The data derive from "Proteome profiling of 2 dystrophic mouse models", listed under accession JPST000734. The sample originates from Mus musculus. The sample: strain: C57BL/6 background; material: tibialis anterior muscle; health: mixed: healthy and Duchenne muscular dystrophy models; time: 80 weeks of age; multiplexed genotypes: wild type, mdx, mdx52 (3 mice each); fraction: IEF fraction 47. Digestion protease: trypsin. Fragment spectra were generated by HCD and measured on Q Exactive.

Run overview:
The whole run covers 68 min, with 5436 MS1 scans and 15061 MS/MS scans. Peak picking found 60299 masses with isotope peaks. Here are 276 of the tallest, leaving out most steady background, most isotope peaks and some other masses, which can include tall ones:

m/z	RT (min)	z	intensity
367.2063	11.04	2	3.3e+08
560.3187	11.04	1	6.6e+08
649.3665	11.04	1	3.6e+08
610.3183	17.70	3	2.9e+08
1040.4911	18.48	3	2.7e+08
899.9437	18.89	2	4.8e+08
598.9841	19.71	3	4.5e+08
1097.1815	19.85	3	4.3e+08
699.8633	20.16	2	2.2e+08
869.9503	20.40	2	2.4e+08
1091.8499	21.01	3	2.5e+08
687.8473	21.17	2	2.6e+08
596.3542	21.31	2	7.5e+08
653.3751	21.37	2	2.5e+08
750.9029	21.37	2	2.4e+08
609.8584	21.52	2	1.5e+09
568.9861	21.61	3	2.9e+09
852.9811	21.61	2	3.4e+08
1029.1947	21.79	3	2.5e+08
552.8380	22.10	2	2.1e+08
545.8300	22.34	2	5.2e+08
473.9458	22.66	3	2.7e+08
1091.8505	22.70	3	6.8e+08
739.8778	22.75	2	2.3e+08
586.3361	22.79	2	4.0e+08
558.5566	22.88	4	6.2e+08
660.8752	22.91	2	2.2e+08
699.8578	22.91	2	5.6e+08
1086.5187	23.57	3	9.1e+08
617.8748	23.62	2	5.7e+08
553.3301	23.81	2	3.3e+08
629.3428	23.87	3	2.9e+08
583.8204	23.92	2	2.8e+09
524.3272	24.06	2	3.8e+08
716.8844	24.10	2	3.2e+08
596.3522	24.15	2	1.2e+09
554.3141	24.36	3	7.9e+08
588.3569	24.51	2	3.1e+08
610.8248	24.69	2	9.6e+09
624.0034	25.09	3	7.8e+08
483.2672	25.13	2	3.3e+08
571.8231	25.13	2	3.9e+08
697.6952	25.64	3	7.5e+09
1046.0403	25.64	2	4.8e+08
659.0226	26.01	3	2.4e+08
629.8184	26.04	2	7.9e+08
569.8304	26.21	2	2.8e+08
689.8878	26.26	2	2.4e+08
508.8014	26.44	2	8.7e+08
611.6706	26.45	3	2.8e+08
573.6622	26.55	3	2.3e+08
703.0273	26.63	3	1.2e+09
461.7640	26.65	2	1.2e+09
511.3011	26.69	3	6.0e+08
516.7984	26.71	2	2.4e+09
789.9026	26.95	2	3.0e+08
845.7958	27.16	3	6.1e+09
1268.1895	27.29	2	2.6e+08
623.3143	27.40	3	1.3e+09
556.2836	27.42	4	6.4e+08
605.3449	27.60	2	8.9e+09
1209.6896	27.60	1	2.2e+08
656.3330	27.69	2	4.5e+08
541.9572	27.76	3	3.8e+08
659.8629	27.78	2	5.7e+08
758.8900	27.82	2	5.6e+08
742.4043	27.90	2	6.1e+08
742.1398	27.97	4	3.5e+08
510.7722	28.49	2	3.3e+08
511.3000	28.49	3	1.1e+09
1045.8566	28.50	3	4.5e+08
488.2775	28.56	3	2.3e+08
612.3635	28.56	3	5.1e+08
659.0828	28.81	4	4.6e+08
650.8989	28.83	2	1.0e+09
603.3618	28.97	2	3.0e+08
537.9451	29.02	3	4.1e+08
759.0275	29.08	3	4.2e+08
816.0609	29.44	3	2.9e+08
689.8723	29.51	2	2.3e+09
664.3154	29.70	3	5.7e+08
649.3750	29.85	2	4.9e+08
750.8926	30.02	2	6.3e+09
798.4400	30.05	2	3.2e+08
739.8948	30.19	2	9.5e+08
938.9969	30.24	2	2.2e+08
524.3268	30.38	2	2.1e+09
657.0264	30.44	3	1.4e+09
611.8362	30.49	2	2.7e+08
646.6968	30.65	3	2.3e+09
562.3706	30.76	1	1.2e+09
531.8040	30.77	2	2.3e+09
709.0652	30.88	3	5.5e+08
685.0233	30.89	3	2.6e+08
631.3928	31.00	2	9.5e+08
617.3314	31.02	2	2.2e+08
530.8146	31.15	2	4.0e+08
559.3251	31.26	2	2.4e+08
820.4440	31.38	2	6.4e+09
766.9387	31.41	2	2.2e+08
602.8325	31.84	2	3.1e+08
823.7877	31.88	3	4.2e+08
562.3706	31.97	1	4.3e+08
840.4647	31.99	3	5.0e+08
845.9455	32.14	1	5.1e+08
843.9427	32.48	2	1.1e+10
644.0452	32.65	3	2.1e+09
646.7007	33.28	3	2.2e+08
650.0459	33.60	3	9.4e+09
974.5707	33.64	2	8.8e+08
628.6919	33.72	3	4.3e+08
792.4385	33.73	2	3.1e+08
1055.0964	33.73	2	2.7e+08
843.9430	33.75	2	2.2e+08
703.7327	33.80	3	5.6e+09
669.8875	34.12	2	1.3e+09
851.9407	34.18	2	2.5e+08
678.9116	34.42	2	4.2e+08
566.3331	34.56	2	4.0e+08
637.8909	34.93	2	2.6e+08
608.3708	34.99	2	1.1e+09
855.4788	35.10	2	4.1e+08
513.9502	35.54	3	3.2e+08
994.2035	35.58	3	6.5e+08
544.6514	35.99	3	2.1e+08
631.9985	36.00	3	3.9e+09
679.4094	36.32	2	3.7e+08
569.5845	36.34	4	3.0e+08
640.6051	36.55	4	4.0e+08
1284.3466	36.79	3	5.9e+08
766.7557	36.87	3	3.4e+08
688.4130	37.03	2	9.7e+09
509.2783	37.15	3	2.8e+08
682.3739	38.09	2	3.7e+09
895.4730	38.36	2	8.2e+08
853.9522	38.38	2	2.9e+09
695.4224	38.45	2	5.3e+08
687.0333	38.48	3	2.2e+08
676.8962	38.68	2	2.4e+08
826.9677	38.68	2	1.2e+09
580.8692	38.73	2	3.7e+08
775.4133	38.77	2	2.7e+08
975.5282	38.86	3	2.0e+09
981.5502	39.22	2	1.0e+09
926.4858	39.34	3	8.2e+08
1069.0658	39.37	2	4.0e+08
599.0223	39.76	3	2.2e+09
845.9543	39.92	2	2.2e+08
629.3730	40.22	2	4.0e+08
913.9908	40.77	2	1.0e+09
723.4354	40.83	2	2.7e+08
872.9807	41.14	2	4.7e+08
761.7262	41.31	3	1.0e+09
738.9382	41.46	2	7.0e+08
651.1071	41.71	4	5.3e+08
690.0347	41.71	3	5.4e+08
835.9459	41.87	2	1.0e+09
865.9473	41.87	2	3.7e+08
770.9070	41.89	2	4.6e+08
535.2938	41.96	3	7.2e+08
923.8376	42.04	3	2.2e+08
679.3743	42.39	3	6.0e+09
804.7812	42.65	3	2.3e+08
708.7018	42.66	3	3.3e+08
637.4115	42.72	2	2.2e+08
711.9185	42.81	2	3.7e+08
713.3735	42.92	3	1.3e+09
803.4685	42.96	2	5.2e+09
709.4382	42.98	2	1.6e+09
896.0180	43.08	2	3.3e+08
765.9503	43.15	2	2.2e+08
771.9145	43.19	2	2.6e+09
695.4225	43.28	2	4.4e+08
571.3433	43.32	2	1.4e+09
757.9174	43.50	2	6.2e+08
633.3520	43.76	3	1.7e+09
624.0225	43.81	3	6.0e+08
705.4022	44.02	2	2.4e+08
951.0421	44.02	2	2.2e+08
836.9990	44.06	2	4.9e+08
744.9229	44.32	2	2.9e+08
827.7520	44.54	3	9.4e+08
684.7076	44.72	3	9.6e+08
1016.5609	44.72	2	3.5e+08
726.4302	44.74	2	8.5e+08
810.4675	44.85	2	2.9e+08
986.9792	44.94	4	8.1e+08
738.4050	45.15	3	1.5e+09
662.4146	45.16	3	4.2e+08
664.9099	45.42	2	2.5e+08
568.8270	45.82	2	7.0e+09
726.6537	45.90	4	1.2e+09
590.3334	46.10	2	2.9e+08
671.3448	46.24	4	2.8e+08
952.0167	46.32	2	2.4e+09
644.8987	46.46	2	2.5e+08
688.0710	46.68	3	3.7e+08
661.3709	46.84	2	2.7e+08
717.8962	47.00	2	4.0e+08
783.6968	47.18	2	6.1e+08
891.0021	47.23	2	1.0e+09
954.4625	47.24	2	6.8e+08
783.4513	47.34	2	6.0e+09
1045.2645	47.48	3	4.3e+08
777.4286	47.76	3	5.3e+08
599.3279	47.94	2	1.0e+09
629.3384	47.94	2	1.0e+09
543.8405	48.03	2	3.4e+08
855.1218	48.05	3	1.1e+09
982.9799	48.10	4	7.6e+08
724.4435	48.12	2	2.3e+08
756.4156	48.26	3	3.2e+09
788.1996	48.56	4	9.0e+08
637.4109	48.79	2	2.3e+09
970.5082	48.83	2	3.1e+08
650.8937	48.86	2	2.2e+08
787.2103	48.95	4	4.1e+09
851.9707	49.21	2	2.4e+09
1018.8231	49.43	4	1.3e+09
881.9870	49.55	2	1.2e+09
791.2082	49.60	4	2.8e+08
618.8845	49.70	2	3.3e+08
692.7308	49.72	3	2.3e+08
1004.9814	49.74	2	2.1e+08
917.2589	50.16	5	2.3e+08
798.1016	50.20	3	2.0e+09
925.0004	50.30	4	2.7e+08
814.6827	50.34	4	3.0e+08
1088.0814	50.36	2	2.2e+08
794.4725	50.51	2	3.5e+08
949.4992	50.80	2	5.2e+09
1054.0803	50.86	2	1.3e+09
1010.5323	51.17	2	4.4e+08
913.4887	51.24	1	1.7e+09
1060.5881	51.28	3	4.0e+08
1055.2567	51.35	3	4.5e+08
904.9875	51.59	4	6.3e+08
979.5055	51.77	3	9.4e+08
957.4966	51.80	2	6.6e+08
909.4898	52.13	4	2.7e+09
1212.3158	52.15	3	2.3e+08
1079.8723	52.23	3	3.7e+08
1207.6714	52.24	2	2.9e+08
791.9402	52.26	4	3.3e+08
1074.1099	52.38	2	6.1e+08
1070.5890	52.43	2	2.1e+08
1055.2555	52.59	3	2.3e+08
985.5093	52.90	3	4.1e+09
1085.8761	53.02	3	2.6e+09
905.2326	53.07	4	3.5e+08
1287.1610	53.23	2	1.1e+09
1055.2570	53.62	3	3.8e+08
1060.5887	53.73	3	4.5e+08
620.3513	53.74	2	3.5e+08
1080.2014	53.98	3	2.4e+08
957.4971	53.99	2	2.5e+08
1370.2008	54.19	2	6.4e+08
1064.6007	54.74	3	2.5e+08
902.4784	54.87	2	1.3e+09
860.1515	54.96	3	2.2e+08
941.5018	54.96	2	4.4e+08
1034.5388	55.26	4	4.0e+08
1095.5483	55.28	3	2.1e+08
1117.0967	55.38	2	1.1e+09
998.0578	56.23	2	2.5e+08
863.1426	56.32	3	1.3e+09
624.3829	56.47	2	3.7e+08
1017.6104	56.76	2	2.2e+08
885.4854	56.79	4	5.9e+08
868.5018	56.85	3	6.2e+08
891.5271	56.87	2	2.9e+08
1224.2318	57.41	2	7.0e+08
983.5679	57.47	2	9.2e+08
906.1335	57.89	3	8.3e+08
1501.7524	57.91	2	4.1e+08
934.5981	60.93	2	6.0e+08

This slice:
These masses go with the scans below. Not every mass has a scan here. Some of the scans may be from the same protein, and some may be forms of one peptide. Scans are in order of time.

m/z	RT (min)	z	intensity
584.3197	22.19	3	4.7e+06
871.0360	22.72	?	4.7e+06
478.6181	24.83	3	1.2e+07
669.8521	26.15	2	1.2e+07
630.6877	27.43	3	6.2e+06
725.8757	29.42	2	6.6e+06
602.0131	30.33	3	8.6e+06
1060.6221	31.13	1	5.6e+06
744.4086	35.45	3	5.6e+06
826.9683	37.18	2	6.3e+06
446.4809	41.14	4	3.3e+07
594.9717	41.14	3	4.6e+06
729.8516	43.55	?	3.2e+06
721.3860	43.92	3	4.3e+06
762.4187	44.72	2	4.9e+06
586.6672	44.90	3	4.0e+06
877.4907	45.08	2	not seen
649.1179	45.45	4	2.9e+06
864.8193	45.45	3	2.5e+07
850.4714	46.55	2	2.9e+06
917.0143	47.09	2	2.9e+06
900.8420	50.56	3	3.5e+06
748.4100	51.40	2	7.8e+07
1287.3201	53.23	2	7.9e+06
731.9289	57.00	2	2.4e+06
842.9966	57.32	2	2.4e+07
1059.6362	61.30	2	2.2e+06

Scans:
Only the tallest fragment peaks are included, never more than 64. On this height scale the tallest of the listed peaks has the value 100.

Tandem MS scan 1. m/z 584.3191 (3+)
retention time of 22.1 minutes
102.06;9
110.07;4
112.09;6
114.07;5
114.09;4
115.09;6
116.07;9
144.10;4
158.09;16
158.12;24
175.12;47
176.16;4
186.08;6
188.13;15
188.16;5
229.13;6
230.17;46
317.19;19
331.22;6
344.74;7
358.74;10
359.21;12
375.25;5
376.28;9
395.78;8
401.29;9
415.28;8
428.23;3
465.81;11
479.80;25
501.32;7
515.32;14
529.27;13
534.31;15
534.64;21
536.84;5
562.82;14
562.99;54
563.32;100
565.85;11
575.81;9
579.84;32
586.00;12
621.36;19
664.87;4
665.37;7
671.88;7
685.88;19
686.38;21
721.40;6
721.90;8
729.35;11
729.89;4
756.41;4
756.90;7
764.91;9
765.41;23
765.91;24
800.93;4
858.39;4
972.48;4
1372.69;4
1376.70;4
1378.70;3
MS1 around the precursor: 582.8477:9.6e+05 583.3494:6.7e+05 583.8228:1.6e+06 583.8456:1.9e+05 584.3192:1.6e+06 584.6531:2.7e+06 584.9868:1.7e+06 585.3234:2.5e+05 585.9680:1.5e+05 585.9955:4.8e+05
Rank 1: (tmt)-EK(tmt)LEAEM(ox)EAAR (very high, 99%)
Protein: Paraspeckle component 1 (Pspc1, Q8R326)
Annotation:
Imm-E 102.06
Imm-R-NH3 112.09
y1-NH3 158.09
y1 175.12
y2-NH3 229.13
intact tag 230.17
y3 317.19
a1 331.22
b2²⁺ 358.74
b1 359.21
b3²⁺ 415.28
y4-H2O 428.23
b4²⁺ 479.80
b5²⁺ 515.32
y5-CH4SO 529.27
prec-CH4SO³⁺ 562.99
prec-CH4SO³⁺ isotope 563.32
b6²⁺ 579.84
y8-CH4SO 858.39

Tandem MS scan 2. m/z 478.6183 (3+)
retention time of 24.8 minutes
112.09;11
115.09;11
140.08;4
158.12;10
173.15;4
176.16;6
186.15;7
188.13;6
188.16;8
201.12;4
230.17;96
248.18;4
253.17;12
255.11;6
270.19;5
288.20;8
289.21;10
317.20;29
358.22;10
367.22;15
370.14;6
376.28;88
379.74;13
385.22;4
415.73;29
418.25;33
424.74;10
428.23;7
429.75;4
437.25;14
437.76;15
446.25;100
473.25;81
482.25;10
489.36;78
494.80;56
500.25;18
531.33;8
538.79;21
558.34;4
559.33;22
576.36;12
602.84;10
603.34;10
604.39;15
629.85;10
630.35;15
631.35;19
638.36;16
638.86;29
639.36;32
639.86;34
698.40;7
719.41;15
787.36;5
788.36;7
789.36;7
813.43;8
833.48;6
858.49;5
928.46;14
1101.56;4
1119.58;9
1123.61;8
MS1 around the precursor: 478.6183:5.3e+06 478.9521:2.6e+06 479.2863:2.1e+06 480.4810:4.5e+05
Rank 1: (tmt)-SEIRDDIK(tmt) (very high, 99%)
Protein: Nebulin (Neb, A0A571BF58)
Annotation:
Imm-R-NH3 112.09
intact tag 230.17
internal IR 270.19
a1 289.21
b1 317.20
b4²⁺ 358.22
y1 376.28
internal IRD 385.22
b5²⁺ 415.73
a2 418.25
b2-H2O 428.23
y5-NH3²⁺ 429.75
b2 446.25
b6²⁺ 473.25
y2 489.36
y6²⁺ 494.80
internal IRDD 500.25
a3 531.33
b3 559.33
y3 604.39
b4-NH3 698.40
y4 719.41
b5-NH3 813.43
y5-NH3 858.49
b6-NH3 928.46

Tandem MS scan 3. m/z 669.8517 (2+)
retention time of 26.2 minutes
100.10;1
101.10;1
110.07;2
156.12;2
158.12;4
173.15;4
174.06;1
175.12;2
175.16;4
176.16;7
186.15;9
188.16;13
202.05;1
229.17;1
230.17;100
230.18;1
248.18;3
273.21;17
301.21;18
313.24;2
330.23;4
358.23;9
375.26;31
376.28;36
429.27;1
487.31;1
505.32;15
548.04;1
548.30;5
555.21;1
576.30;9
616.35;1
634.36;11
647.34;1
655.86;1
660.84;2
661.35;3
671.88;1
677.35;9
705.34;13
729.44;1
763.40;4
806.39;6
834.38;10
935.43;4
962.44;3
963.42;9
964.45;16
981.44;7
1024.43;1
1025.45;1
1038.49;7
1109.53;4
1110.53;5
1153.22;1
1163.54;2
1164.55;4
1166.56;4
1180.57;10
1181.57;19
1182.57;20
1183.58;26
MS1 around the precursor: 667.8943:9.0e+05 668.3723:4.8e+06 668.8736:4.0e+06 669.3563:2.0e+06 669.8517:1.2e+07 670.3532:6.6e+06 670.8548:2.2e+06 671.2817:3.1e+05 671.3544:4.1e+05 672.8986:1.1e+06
Rank 1: (tmt)-AGW(diox)EEEK(tmt) (high, 90%)
Protein: Nebulin (Neb, A0A571BF58)
Annotation:
intact tag 230.17
a1 273.21
b1 301.21
a2 330.23
b2 358.23
y1 376.28
y2-H2O 487.31
y2 505.32
a3 548.30
b3 576.30
y3-H2O 616.35
y3 634.36
prec-H2O²⁺ 660.84
a4 677.35
b4 705.34
y4 763.40
a5 806.39
b5 834.38
a6 935.43
b6 963.42
y5-NH3 964.45
y6 1038.49

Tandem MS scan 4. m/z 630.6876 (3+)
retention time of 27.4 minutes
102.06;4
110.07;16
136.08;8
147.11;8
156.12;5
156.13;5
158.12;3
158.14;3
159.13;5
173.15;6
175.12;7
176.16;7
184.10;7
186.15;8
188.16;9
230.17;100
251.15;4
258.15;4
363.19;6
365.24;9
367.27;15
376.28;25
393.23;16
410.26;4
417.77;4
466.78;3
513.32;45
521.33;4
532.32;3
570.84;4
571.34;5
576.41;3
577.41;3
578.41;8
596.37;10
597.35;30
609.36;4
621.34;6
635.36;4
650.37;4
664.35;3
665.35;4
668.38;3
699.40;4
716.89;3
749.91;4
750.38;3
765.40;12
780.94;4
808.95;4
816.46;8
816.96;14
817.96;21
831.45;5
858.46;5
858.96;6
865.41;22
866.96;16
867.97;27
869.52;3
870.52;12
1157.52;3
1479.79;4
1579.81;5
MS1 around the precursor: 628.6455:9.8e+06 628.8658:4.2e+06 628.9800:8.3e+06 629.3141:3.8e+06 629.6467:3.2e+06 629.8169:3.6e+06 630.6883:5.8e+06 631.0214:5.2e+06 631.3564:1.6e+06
Rank 1: (tmt)-YK(succ)EDYEK(tmt)K(tmt) (high, 90%)
Protein: Nebulin (Neb, A0A571BF58)
Annotation:
Imm-E 102.06
Imm-Y 136.08
intact tag 230.17
a1 365.24
y2²⁺ 367.27
y1 376.28
b1 393.23
y4²⁺ 513.32
y5²⁺ 570.84
y5²⁺ isotope 571.34
b2 621.34
y6²⁺ 635.36
internal YEK(tmt) 650.37
internal DYEK(tmt) 765.40
b4 865.41
b6 1157.52

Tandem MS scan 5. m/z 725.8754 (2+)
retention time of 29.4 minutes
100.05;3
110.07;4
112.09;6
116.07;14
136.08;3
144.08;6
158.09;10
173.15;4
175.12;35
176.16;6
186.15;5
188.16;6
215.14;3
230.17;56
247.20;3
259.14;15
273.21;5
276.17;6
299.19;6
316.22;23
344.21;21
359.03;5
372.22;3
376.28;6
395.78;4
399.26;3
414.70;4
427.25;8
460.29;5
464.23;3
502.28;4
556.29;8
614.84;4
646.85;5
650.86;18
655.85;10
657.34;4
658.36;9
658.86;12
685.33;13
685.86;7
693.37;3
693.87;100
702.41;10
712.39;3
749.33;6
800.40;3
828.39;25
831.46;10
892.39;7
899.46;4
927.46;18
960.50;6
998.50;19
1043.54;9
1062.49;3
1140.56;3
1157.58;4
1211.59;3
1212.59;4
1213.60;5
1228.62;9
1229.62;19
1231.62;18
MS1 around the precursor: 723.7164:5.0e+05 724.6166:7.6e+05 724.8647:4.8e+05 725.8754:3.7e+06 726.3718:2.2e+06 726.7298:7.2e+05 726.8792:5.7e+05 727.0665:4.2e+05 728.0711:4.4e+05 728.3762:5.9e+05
Rank 1: (tmt)-NM(ox)EEE(me)VAITR (high, 90%)
Protein: 2-oxoglutarate dehydrogenase complex component E1 (Ogdh, Q60597)
Annotation:
Imm-R-NH3 112.09
y1-NH3 158.09
y1 175.12
intact tag 230.17
y2-NH3 259.14
y2 276.17
a1 316.22
b1 344.21
y3-NH3 372.22
b2-CH4SO 427.25
y4 460.29
b3-CH4SO 556.29
prec-CH4SO²⁺ 693.87
y6 702.41
b4 749.33
b5-CH4SO 828.39
y7 831.46
b5 892.39
b6-CH4SO 927.46
y8 960.50
b7-CH4SO 998.50
y9-CH4SO 1043.54
b7 1062.49
b8-H2O 1157.58

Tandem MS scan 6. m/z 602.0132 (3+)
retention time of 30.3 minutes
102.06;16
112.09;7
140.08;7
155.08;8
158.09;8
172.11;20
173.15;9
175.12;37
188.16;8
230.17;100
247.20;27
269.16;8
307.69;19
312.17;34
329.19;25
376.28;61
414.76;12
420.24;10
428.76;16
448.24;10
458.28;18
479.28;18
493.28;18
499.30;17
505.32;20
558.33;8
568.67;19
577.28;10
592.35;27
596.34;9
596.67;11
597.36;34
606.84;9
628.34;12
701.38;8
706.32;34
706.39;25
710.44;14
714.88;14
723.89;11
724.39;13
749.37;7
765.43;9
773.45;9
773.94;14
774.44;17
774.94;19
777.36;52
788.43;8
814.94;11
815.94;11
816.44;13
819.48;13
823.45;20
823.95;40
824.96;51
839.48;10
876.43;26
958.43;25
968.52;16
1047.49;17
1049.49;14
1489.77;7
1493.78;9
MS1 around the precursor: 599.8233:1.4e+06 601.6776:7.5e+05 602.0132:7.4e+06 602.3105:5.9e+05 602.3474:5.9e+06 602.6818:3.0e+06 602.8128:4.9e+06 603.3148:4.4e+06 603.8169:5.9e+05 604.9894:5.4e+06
Rank 1: (tmt)-K(succ)RLEELNSEK(tmt) (high, 90%)
Protein: Glycogen debranching enzyme (Agl, F8VPN4)
Annotation:
Imm-E 102.06
Imm-R-NH3 112.09
intact tag 230.17
b2²⁺ 307.69
y1 376.28
b4-NH3²⁺ 420.24
b4²⁺ 428.76
b1 458.28
b5²⁺ 493.28
y2 505.32
y3 592.35
prec-NH3³⁺ 596.34
prec-NH3³⁺ isotope 596.67
b2-NH3 597.36
b7²⁺ 606.84
y4 706.39
b3-NH3 710.44
b9²⁺ 714.88
y5 819.48
b4-NH3 839.48
b5-NH3 968.52

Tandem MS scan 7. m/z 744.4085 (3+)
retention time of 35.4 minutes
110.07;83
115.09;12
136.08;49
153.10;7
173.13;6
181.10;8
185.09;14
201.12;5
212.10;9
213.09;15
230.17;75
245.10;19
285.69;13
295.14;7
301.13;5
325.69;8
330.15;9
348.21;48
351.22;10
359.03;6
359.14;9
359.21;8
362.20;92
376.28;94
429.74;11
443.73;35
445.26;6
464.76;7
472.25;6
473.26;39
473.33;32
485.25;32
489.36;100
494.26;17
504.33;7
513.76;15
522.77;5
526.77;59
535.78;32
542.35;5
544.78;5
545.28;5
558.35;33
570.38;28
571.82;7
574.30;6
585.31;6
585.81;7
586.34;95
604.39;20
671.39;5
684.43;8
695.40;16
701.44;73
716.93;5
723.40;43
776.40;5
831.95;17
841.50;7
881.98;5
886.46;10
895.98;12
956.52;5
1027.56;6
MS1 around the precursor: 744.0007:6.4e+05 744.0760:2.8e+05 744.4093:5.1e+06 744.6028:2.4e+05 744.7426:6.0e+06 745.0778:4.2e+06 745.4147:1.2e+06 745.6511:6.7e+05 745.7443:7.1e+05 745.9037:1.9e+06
Rank 1: (tmt)-ENLHYTTVADRPDIK(tmt) isolated at M+1 (high, 90%)
Protein: Nebulin (Neb, A0A571BF58)
Annotation:
Imm-H 110.07
Imm-Y 136.08
internal TV-CO 173.13
internal PD-CO 185.09
internal TV 201.12
internal PD 213.09
intact tag 230.17
internal HY 301.13
y4²⁺ 351.22
b1 359.21
b4²⁺ 362.20
y1 376.28
b5²⁺ 443.73
a2 445.26
b2 473.26
b6-H2O²⁺ 485.25
y2 489.36
b6²⁺ 494.26
b7-H2O²⁺ 535.78
b7²⁺ 544.78
b7²⁺ isotope 545.28
a3 558.35
b8-H2O²⁺ 585.31
b8-H2O²⁺ isotope 585.81
b3 586.34
y3 604.39
a4 695.40
y4 701.44
b4 723.40
b5 886.46

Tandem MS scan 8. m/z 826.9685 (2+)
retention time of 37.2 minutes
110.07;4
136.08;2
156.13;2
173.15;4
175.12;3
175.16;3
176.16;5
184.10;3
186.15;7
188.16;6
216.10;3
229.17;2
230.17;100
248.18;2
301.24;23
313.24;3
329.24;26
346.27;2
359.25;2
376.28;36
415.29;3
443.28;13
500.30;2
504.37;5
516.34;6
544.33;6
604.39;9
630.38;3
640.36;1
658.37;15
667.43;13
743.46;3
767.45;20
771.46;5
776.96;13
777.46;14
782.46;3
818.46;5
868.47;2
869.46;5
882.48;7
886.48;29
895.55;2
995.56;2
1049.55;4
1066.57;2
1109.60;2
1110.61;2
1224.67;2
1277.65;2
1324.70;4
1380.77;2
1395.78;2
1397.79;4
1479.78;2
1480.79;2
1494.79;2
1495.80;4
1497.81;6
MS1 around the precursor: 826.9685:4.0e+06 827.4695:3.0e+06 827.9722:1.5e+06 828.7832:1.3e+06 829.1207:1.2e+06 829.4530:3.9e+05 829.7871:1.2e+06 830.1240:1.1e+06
Rank 1: (tmt)-VNTNLDYK(succ)K(tmt) (high, 90%)
Protein: Nebulin (Neb, A0A571BF58)
Annotation:
Imm-Y 136.08
internal NT 216.10
intact tag 230.17
a1 301.24
b1 329.24
y1-NH3 359.25
y1 376.28
a2 415.29
b2 443.28
a3 516.34
b3 544.33
y2 604.39
a4 630.38
b4-H2O 640.36
b4 658.37
a5 743.46
y3 767.45
b5 771.46
prec-NH3²⁺ 818.46
b6-H2O 868.47
b6-NH3 869.46
y4 882.48
b6 886.48
y5 995.56
b7 1049.55
y6 1109.60
y6 isotope 1110.61
b8 1277.65
y8 1324.70

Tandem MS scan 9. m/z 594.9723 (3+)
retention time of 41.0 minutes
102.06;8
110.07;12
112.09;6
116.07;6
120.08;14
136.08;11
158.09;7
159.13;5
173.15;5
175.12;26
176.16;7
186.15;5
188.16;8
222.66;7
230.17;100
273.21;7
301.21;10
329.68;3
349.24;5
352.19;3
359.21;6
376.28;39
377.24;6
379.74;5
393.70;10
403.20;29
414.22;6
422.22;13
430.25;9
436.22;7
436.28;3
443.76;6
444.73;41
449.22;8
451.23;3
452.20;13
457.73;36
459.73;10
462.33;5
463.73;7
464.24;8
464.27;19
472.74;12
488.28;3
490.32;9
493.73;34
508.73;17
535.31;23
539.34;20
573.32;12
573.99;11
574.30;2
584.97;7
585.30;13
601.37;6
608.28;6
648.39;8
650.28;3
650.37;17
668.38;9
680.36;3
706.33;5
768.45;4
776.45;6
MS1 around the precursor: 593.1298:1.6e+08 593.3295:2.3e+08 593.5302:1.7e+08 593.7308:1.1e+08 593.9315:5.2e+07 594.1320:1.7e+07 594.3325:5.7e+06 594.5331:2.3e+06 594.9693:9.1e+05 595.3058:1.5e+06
Rank 1: (tmt)-AYALQSDVEYK(tmt) + a calcium ion in place of two protons (+37.947 Da) (site open) (high, 90%)
Protein: Nebulin (Neb, A0A571BF58)
Annotation:
Imm-Y 136.08
intact tag 230.17
a1 273.21
b1 301.21
y1 376.28
y4²⁺ 403.20
a2 436.28
y5-NH3²⁺ 452.20
b2 464.27
b3 535.31
y2 539.34
b4 648.39
y3 706.33
b5 776.45

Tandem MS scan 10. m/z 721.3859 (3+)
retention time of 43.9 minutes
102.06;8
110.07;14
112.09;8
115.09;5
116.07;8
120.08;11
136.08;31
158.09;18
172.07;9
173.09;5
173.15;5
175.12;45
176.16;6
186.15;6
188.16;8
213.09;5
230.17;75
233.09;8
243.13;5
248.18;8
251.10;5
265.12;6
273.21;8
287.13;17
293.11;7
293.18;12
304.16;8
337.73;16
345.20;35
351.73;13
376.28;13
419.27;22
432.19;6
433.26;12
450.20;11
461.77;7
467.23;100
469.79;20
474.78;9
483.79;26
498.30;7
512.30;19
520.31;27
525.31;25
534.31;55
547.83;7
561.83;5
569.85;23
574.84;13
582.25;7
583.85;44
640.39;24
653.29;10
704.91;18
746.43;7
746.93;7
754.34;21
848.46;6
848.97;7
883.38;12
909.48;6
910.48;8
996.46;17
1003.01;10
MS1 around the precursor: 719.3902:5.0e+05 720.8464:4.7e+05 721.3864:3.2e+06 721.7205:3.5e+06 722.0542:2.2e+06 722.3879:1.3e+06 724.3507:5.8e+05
Rank 1: none found

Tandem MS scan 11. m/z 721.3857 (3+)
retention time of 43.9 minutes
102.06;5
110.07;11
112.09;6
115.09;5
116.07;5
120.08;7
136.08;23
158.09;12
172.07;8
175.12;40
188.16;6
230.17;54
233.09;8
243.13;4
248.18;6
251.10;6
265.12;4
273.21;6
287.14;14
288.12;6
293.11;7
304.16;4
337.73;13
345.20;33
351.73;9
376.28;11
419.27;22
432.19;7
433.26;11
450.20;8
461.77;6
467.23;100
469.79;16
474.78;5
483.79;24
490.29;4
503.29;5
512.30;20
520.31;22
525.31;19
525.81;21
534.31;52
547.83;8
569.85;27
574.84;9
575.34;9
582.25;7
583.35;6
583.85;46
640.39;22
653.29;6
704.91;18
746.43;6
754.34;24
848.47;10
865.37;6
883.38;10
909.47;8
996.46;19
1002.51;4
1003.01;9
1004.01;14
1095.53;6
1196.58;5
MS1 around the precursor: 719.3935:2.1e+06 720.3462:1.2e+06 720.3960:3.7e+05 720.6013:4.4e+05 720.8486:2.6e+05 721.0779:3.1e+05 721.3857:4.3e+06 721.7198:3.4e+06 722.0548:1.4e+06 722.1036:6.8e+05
Rank 1: not identified

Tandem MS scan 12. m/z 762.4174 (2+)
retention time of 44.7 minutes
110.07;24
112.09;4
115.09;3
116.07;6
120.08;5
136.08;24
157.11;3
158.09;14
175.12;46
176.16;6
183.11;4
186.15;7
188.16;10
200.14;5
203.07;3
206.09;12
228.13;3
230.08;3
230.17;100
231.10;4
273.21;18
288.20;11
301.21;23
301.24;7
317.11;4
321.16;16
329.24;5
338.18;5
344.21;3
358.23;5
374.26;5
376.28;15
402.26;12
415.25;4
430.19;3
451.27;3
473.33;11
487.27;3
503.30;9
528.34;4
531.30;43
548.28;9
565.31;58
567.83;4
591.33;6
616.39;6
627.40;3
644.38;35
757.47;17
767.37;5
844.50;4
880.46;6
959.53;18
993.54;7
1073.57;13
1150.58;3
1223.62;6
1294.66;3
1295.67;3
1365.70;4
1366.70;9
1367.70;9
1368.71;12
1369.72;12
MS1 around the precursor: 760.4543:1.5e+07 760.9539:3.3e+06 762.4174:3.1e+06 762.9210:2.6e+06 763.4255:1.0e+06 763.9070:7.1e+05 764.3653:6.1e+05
Rank 1: (tmt)-ATEILSDNIYR (very high, 99%)
Protein: Nebulin (Neb, A0A571BF58)
Annotation:
Imm-R-NH3 112.09
Imm-Y 136.08
y1-H2O 157.11
y1-NH3 158.09
y1 175.12
internal NI-CO 200.14
internal SD 203.07
internal NI 228.13
internal DN 230.08
intact tag 230.17
internal TE 231.10
a1 273.21
b1 301.21
internal SDN 317.11
y2-NH3 321.16
y2 338.18
a2 374.26
b2 402.26
internal LSDN 430.19
y3 451.27
a3 503.30
b3 531.30
y4-NH3 548.28
y4 565.31
a4 616.39
b4 644.38
b5 757.47
y6 767.37
b6 844.50
y7 880.46
b7 959.53
y8 993.54
b8 1073.57
y10 1223.62

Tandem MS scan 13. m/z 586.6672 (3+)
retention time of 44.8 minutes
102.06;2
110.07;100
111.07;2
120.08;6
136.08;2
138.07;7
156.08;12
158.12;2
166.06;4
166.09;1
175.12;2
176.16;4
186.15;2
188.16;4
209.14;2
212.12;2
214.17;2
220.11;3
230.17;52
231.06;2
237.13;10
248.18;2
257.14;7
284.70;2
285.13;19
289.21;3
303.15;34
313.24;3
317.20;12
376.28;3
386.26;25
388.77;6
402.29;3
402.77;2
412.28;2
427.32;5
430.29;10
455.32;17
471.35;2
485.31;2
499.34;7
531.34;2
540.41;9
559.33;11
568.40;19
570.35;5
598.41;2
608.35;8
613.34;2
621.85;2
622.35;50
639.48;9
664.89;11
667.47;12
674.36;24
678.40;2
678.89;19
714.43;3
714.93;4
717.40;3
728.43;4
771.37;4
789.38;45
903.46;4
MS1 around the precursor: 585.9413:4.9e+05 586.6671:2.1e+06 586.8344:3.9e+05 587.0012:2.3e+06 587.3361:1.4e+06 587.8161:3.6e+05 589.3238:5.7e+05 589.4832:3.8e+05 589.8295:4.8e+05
Rank 1: (tmt)-SLEDDPK(tmt)LVHF (very high, 99%)
Protein: Nebulin (Neb, A0A571BF58)
Annotation:
Imm-E 102.06
Imm-H 110.07
Imm-F 120.08
y1 166.09
internal VH-CO 209.14
intact tag 230.17
internal DD 231.06
internal VH 237.13
y2-H2O 285.13
a1 289.21
y2 303.15
b1 317.20
a2 402.29
b2-H2O 412.28
internal PK(tmt)-CO 427.32
b2 430.29
internal PK(tmt) 455.32
internal K(tmt)L 471.35
y6²⁺ 485.31
a3 531.34
b3 559.33
internal PK(tmt)L 568.40
internal DPK(tmt) 570.35
b7-H2O²⁺ 613.34
b7²⁺ 622.35
internal PK(tmt)LV 667.47
b4 674.36
b8²⁺ 678.89
b9²⁺ 728.43
b5-H2O 771.37
b5 789.38

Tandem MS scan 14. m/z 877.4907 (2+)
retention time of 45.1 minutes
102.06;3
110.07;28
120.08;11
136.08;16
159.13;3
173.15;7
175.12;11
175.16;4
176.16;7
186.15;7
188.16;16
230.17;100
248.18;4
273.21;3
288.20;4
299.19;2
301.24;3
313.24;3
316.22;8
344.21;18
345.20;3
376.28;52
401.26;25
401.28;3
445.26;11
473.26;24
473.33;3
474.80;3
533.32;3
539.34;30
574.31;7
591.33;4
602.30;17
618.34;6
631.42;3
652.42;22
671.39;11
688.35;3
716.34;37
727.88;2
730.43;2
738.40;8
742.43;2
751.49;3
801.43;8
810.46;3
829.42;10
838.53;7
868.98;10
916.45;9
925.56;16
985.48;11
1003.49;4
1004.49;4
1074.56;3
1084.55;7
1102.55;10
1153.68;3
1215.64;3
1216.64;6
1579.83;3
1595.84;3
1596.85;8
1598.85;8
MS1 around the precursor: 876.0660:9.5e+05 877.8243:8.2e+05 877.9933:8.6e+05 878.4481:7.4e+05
Rank 1: (tmt)-NQ(deam)ENISSVLYK(tmt) (low, 40%); alternatively (tmt)-NQ(deam)ENLSSVLYK(tmt) (low, 40%); alternatively (tmt)-N(deam)QENISSVLYK(tmt) (very low, 15%)
Protein: Nebulin (Neb, A0A571BF58)
Annotation (first sequence):
Imm-E 102.06
Imm-Y 136.08
intact tag 230.17
a1 316.22
b1 344.21
y1 376.28
a2 445.26
b2 473.26
y2 539.34
a3 574.31
b3 602.30
y3 652.42
a4 688.35
b4 716.34
y4 751.49
a5 801.43
b5 829.42
y5 838.53
prec-NH3²⁺ 868.98
b6 916.45
y6 925.56
b7-H2O 985.48
b7 1003.49
b7 isotope 1004.49
a8 1074.56
b8-H2O 1084.55
b8 1102.55
b9 1215.64

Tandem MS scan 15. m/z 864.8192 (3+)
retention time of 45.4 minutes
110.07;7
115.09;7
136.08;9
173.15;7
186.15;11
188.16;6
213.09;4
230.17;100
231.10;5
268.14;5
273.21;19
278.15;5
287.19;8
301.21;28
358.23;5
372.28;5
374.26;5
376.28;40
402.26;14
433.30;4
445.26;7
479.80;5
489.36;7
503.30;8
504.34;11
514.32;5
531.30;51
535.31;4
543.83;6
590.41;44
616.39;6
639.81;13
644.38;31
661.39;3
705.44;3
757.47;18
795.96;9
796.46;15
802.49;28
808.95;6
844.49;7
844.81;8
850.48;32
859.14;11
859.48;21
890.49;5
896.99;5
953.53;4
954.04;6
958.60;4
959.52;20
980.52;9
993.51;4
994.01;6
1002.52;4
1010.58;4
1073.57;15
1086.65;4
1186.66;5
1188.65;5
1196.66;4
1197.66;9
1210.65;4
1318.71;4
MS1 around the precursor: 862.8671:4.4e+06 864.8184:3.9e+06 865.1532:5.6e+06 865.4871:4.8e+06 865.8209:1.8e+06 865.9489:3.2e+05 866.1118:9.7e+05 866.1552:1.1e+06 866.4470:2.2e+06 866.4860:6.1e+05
Rank 1: (tmt)-ATEILSDNIYRQRPDTLK(tmt) isolated at M+1 (low, 60%); alternatively (tmt)-ATEILSDNIYRQ(deam)RPDTLK(tmt) (very low, 25%)
Deamidation and a 13C precursor both add about 1 Da.
Protein: Nebulin (Neb, A0A571BF58)
Annotation (first sequence):
Imm-Y 136.08
internal PD 213.09
intact tag 230.17
internal TE 231.10
a1 273.21
y3-NH3²⁺ 287.19
b1 301.21
a2 374.26
y1 376.28
b2 402.26
y6²⁺ 479.80
y2 489.36
a3 503.30
b3 531.30
y7-NH3²⁺ 535.31
y7²⁺ 543.83
y3 590.41
a4 616.39
b4 644.38
y4 705.44
b5 757.47
y5 802.49
b6 844.49
b7 959.52
b8 1073.57
y7 1086.65
b9 1186.66

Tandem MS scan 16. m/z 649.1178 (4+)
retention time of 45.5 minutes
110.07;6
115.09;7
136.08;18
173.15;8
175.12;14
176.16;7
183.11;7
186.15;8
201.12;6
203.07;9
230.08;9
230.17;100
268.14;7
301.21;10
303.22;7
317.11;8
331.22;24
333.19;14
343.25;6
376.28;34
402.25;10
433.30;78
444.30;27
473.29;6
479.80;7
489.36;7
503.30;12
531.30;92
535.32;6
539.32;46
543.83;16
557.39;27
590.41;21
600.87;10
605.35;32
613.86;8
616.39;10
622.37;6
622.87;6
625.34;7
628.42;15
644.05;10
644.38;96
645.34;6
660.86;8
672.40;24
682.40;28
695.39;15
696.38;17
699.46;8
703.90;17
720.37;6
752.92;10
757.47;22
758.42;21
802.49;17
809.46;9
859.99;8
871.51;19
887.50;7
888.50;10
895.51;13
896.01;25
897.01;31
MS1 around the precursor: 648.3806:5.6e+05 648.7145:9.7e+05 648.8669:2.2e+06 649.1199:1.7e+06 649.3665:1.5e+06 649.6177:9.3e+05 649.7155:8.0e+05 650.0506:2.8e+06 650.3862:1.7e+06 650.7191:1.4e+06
Rank 1: (tmt)-ATEILSDNIYRQ(deam)RPDTLK(tmt) isolated at M+1 (moderate, 75%); alternatively (tmt)-ATEILSDN(deam)IYRQRPDTLK(tmt) isolated at M+1 (very low, 10%)
Protein: Nebulin (Neb, A0A571BF58)
Annotation (first sequence):
Imm-Y 136.08
intact tag 230.17
b1 301.21
internal SDN 317.11
y1 376.28
b2 402.25
y6²⁺ 479.80
y2 489.36
a3 503.30
b3 531.30
y7-H2O²⁺ 535.32
y3 590.41
y8-NH3²⁺ 613.86
a4 616.39
y8²⁺ 622.37
y8²⁺ isotope 622.87
b4 644.38
y9-NH3²⁺ 695.39
y9²⁺ 703.90
b5 757.47
y5 802.49

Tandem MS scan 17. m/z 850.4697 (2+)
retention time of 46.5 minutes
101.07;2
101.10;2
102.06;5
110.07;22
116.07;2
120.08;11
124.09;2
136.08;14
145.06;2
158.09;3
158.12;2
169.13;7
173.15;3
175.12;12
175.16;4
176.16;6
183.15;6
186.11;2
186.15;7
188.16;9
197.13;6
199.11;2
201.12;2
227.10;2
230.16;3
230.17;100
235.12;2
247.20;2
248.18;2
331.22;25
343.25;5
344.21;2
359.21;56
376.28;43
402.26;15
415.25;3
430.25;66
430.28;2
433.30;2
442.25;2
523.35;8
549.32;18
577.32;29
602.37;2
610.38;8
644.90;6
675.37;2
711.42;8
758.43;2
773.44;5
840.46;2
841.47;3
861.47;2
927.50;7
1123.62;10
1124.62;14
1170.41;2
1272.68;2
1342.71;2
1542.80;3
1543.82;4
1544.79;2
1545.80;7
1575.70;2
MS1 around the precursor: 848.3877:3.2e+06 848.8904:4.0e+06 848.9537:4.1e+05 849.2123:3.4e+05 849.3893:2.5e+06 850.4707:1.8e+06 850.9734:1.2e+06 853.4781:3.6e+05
Rank 1: (tmt)-EAFPVSETSFK(tmt) (very high, 99%)
Protein: TBC1 domain family member 1 (Tbc1d1, Q60949)
Annotation:
Imm-E 102.06
Imm-F 120.08
internal PV-CO 169.13
internal PV 197.13
intact tag 230.17
a1 331.22
b1 359.21
y1 376.28
a2 402.26
b2 430.25
y2 523.35
a3 549.32
b3 577.32
y3 610.38
y4 711.42
b5 773.44
y5 840.46
prec-H2O²⁺ 841.47
y6 927.50
y8 1123.62
y8 isotope 1124.62

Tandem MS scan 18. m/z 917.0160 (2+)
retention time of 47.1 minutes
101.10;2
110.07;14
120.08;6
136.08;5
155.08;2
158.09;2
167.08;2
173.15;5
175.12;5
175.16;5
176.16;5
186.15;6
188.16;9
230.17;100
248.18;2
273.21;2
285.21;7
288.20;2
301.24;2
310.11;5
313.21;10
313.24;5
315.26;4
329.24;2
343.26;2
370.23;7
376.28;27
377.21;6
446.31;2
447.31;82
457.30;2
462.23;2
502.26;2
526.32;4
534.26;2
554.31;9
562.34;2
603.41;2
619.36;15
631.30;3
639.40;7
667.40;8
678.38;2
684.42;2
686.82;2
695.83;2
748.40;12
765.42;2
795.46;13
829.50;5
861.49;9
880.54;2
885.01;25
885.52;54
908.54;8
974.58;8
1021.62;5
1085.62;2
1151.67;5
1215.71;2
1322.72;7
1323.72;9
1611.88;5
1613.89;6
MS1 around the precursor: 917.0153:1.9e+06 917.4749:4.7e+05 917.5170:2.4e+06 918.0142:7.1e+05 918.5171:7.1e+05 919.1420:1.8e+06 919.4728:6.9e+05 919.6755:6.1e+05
Rank 1: (tmt)-M(ox)GPSLQLIEGDAK(tmt) (very high, 99%)
Protein: Conserved oligomeric Golgi complex subunit 4 (Cog4, Q8R1U1)
Annotation:
intact tag 230.17
b2-CH4SO 370.23
y1 376.28
b1 377.21
y2 447.31
b4-CH4SO 554.31
y3 562.34
y4 619.36
b5-CH4SO 667.40
y5 748.40
b6-CH4SO 795.46
y6 861.49
prec-CH4SO²⁺ 885.01
prec-CH4SO²⁺ isotope 885.52
b7-CH4SO 908.54
y7 974.58
b8-CH4SO 1021.62
b8 1085.62
y9 1215.71
b11-CH4SO 1322.72
b11-CH4SO isotope 1323.72

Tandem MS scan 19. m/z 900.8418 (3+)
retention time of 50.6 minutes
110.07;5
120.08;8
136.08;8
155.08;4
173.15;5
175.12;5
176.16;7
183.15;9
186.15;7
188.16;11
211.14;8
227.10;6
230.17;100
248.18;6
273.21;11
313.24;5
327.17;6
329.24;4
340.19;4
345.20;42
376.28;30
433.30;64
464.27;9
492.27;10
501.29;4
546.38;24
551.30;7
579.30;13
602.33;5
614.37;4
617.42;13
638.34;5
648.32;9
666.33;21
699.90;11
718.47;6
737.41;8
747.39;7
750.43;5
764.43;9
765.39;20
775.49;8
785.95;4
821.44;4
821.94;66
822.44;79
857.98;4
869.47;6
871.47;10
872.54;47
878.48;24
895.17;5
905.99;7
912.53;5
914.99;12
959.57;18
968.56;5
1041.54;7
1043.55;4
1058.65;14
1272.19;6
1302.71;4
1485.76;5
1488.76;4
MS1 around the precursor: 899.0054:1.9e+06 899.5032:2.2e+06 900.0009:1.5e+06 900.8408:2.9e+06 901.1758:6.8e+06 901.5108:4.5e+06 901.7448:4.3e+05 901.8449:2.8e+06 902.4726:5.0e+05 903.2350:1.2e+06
Rank 1: (tmt)-N(deam)FSSVLYK(tmt)EDVSPGTAIGK(tmt) (very high, 99%)
Protein: Nebulin (Neb, A0A571BF58)
Annotation:
Imm-F 120.08
Imm-Y 136.08
internal PG 155.08
intact tag 230.17
internal PGTA 327.17
b1 345.20
y1 376.28
y2 433.30
a2 464.27
b2 492.27
y3 546.38
a3 551.30
b3 579.30
internal K(tmt)ED 602.33
y4 617.42
a4 638.34
b4-H2O 648.32
b4 666.33
b8²⁺ 699.90
y5 718.47
a5 737.41
b5-H2O 747.39
b9²⁺ 764.43
b5 765.39
y6 775.49
b10²⁺ 821.94
b10²⁺ isotope 822.44
b11²⁺ 871.47
y7 872.54
b6 878.48
prec-NH3³⁺ 895.17
b12-H2O²⁺ 905.99
b12²⁺ 914.99
y8 959.57
y14²⁺ 968.56
b7 1041.54
y9 1058.65
y11 1302.71

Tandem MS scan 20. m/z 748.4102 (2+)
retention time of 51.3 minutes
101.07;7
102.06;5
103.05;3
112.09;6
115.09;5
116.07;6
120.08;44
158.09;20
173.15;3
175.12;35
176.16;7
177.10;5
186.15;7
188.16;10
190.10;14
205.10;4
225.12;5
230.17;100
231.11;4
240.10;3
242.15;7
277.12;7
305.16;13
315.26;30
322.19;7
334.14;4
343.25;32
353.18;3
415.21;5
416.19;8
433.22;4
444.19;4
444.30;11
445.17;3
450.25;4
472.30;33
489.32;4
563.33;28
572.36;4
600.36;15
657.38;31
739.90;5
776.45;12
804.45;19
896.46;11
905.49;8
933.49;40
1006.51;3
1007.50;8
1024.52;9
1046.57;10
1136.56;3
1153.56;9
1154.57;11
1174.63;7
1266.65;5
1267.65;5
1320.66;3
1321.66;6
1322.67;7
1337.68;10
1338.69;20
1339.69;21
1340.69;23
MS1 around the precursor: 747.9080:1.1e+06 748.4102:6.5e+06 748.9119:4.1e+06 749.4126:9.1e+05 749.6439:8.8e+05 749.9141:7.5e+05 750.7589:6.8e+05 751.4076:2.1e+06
Rank 1: (tmt)-LEQGFELQFR (very high, 99%)
Protein: Glycogen debranching enzyme (Agl, F8VPN4)
Annotation:
Imm-Q 101.07
Imm-E 102.06
Imm-R-NH3 112.09
Imm-F 120.08
y1-NH3 158.09
y1 175.12
internal GF-CO 177.10
internal GF 205.10
intact tag 230.17
internal LQ 242.15
internal FE 277.12
y2-NH3 305.16
a1 315.26
y2 322.19
internal GFE 334.14
b1 343.25
y3-NH3 433.22
a2 444.30
y3 450.25
b2 472.30
y4 563.33
a3 572.36
b3 600.36
b4 657.38
prec-NH3²⁺ 739.90
a5 776.45
b5 804.45
y7 896.46
a6 905.49
b6 933.49
y8-H2O 1006.51
y8-NH3 1007.50
y8 1024.52
b7 1046.57
y9 1153.56
y9 isotope 1154.57
b8 1174.63

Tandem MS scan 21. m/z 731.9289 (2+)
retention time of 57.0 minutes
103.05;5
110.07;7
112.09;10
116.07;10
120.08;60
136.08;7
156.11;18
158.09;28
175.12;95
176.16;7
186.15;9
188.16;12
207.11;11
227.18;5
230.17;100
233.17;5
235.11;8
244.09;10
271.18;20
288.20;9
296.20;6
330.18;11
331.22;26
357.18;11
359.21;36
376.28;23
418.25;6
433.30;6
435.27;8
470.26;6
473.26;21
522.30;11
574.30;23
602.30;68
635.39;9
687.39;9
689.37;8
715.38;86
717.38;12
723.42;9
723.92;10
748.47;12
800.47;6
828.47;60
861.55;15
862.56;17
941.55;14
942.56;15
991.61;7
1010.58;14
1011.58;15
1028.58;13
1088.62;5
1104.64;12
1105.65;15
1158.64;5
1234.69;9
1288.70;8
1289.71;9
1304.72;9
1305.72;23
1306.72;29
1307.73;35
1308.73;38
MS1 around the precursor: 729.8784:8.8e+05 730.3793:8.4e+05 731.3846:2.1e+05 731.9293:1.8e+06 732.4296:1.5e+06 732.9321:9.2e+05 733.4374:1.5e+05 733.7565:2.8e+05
Rank 1: (tmt)-ENELIISFLR (very high, 99%)
Protein: TBC1 domain family member 1 (Tbc1d1, Q60949)
Annotation:
Imm-R-NH3 112.09
Imm-F 120.08
y1-NH3 158.09
y1 175.12
internal SF-CO 207.11
internal LI 227.18
intact tag 230.17
internal SF 235.11
internal NE 244.09
y2-NH3 271.18
y2 288.20
a1 331.22
internal NEL 357.18
b1 359.21
y3-NH3 418.25
y3 435.27
internal NELI 470.26
b2 473.26
y4 522.30
a3 574.30
b3 602.30
y5 635.39
a4 687.39
b4 715.38
y6 748.47
a5 800.47
b5 828.47
y7 861.55
y7 isotope 862.56
b6 941.55
b6 isotope 942.56
b7-H2O 1010.58
b7-H2O isotope 1011.58
b7 1028.58
y9 1104.64
y9 isotope 1105.65

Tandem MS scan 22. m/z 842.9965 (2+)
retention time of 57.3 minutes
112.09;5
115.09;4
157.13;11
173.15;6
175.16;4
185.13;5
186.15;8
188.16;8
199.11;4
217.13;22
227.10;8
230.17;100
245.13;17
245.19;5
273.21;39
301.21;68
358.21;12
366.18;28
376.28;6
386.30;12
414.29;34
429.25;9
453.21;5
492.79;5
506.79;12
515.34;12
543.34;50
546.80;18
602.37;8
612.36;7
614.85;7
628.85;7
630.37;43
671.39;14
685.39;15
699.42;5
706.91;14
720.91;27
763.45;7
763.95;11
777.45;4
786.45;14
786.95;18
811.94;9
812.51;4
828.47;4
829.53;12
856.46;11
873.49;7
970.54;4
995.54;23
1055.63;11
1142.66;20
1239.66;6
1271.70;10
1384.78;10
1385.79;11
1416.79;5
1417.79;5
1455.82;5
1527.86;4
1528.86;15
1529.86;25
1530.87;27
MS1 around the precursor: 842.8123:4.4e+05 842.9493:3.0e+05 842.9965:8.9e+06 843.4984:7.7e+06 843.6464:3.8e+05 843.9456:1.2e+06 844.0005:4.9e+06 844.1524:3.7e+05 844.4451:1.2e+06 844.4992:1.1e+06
Rank 1: (tmt)-ALESPERPFLAIL (very high, 99%)
Protein: Phosphoglycerate kinase 1 (Pgk1, P09411)
Annotation:
Imm-R-NH3 112.09
internal LA-CO 157.13
internal LA 185.13
internal PE-CO 199.11
internal PF-CO 217.13
internal PE 227.10
intact tag 230.17
internal PF 245.13
y2 245.19
a1 273.21
b1 301.21
internal PFL 358.21
a2 386.30
b2 414.29
internal PFLA 429.25
b7²⁺ 506.79
a3 515.34
b3 543.34
b8-NH3²⁺ 546.80
a4 602.37
b4-H2O 612.36
b9²⁺ 628.85
b4 630.37
b10²⁺ 685.39
b11²⁺ 720.91
b12²⁺ 777.45
y7-NH3 812.51
a6 828.47
y7 829.53
b6 856.46
b7-NH3 995.54
y9 1055.63
y10 1142.66
b9-NH3 1239.66
y11 1271.70
y12 1384.78
y12 isotope 1385.79

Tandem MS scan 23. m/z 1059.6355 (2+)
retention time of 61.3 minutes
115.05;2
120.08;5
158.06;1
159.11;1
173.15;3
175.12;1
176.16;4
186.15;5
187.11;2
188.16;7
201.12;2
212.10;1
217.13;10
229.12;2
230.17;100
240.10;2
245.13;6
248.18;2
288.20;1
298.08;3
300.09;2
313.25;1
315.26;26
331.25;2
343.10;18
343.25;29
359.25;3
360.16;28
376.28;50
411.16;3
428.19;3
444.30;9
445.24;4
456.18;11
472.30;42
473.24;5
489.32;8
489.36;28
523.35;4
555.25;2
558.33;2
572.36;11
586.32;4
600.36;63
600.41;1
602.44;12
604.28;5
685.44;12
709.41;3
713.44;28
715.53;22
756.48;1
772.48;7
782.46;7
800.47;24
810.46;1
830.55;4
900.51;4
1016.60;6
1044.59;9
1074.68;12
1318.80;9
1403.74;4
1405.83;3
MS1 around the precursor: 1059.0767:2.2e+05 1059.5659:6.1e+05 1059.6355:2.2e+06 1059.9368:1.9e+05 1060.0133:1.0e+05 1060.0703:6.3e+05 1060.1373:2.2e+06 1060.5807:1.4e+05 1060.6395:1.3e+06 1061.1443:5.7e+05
Rank 1: (tmt)-IEQLSPFPFDLLLK(tmt) (very high, 99%)
Protein: 2-oxoglutarate dehydrogenase complex component E1 (Ogdh, Q60597)
Annotation:
Imm-F 120.08
internal LS 201.12
internal PF-CO 217.13
internal DL 229.12
intact tag 230.17
internal PF 245.13
a1 315.26
b1 343.25
y1-NH3 359.25
internal PFD 360.16
y1 376.28
a2 444.30
internal LSPF 445.24
b2 472.30
internal PFDL 473.24
y2 489.36
a3 572.36
internal PFDLL 586.32
b3 600.36
y3 602.44
internal PFPFD 604.28
a4 685.44
b4 713.44
y4 715.53
a5 772.48
b5-H2O 782.46
b5 800.47
y5 830.55
a7 1016.60
b7 1044.59
y7 1074.68
y9 1318.80
b10 1403.74
y10 1405.83

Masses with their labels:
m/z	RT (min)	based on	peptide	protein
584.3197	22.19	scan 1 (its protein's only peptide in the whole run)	(tmt)-EK(tmt)LEAEM(ox)EAAR	Pspc1 (rests on one peptide)
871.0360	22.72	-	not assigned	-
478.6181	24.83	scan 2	(tmt)-SEIRDDIK(tmt)	Neb
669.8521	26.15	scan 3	(tmt)-AGW(diox)EEEK(tmt)	Neb
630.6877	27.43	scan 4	(tmt)-YK(succ)EDYEK(tmt)K(tmt)	Neb
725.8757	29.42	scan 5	(tmt)-NM(ox)EEE(me)VAITR	Ogdh
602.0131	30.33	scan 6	(tmt)-K(succ)RLEELNSEK(tmt)	Agl
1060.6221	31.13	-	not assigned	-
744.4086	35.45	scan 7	(tmt)-ENLHYTTVADRPDIK(tmt) isolated at M+1	Neb
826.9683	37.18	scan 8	(tmt)-VNTNLDYK(succ)K(tmt)	Neb
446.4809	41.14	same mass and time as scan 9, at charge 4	(tmt)-AYALQSDVEYK(tmt) plus a calcium ion in place of two protons (+37.947 Da), site not determined	Neb
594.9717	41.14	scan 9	(tmt)-AYALQSDVEYK(tmt) with a calcium ion in place of two protons (+37.947 Da) (unlocalised)	Neb
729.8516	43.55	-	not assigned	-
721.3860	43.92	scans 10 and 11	not assigned	-
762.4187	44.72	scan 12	(tmt)-ATEILSDNIYR	Neb
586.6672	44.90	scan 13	(tmt)-SLEDDPK(tmt)LVHF	Neb
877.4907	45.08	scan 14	(tmt)-NQ(deam)ENISSVLYK(tmt) (site uncertain)	Neb
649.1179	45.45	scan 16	(tmt)-ATEILSDNIYRQ(deam)RPDTLK(tmt) isolated at M+1 (uncertain)	Neb
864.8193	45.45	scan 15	(tmt)-ATEILSDNIYRQRPDTLK(tmt) isolated at M+1 (uncertain)	Neb
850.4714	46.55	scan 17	(tmt)-EAFPVSETSFK(tmt)	Tbc1d1
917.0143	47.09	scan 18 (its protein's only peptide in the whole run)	(tmt)-M(ox)GPSLQLIEGDAK(tmt)	Cog4 (rests on one peptide)
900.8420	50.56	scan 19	(tmt)-N(deam)FSSVLYK(tmt)EDVSPGTAIGK(tmt)	Neb
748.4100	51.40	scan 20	(tmt)-LEQGFELQFR	Agl
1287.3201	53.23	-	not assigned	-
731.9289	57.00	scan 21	(tmt)-ENELIISFLR	Tbc1d1
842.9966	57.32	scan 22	(tmt)-ALESPERPFLAIL	Pgk1
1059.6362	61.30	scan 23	(tmt)-IEQLSPFPFDLLLK(tmt)	Ogdh

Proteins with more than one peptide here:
- Scans 2, 3, 4, 7, 8, 9, 12, 13, 14, 15, 16 and 19: 11 peptides of Nebulin (Neb, A0A571BF58). These scans cover residues 272-279, 934-944, 1781-1787, 1831-1841, 3648-3665, 4896-4903, 6300-6308, 6491-6505, 6907-6925 and 7121-7131 of its 7523 residues.
- Scans 5 and 23: 2 peptides of 2-oxoglutarate dehydrogenase complex component E1 (Ogdh, Q60597). These scans cover residues 920-943 of its 1023 residues.
- Scans 6 and 20: 2 peptides of Glycogen debranching enzyme (Agl, F8VPN4). These scans cover residues 25-34 and 376-385 of its 1532 residues.
- Scans 17 and 21: 2 peptides of TBC1 domain family member 1 (Tbc1d1, Q60949). These scans cover residues 438-447 and 545-555 of its 1255 residues.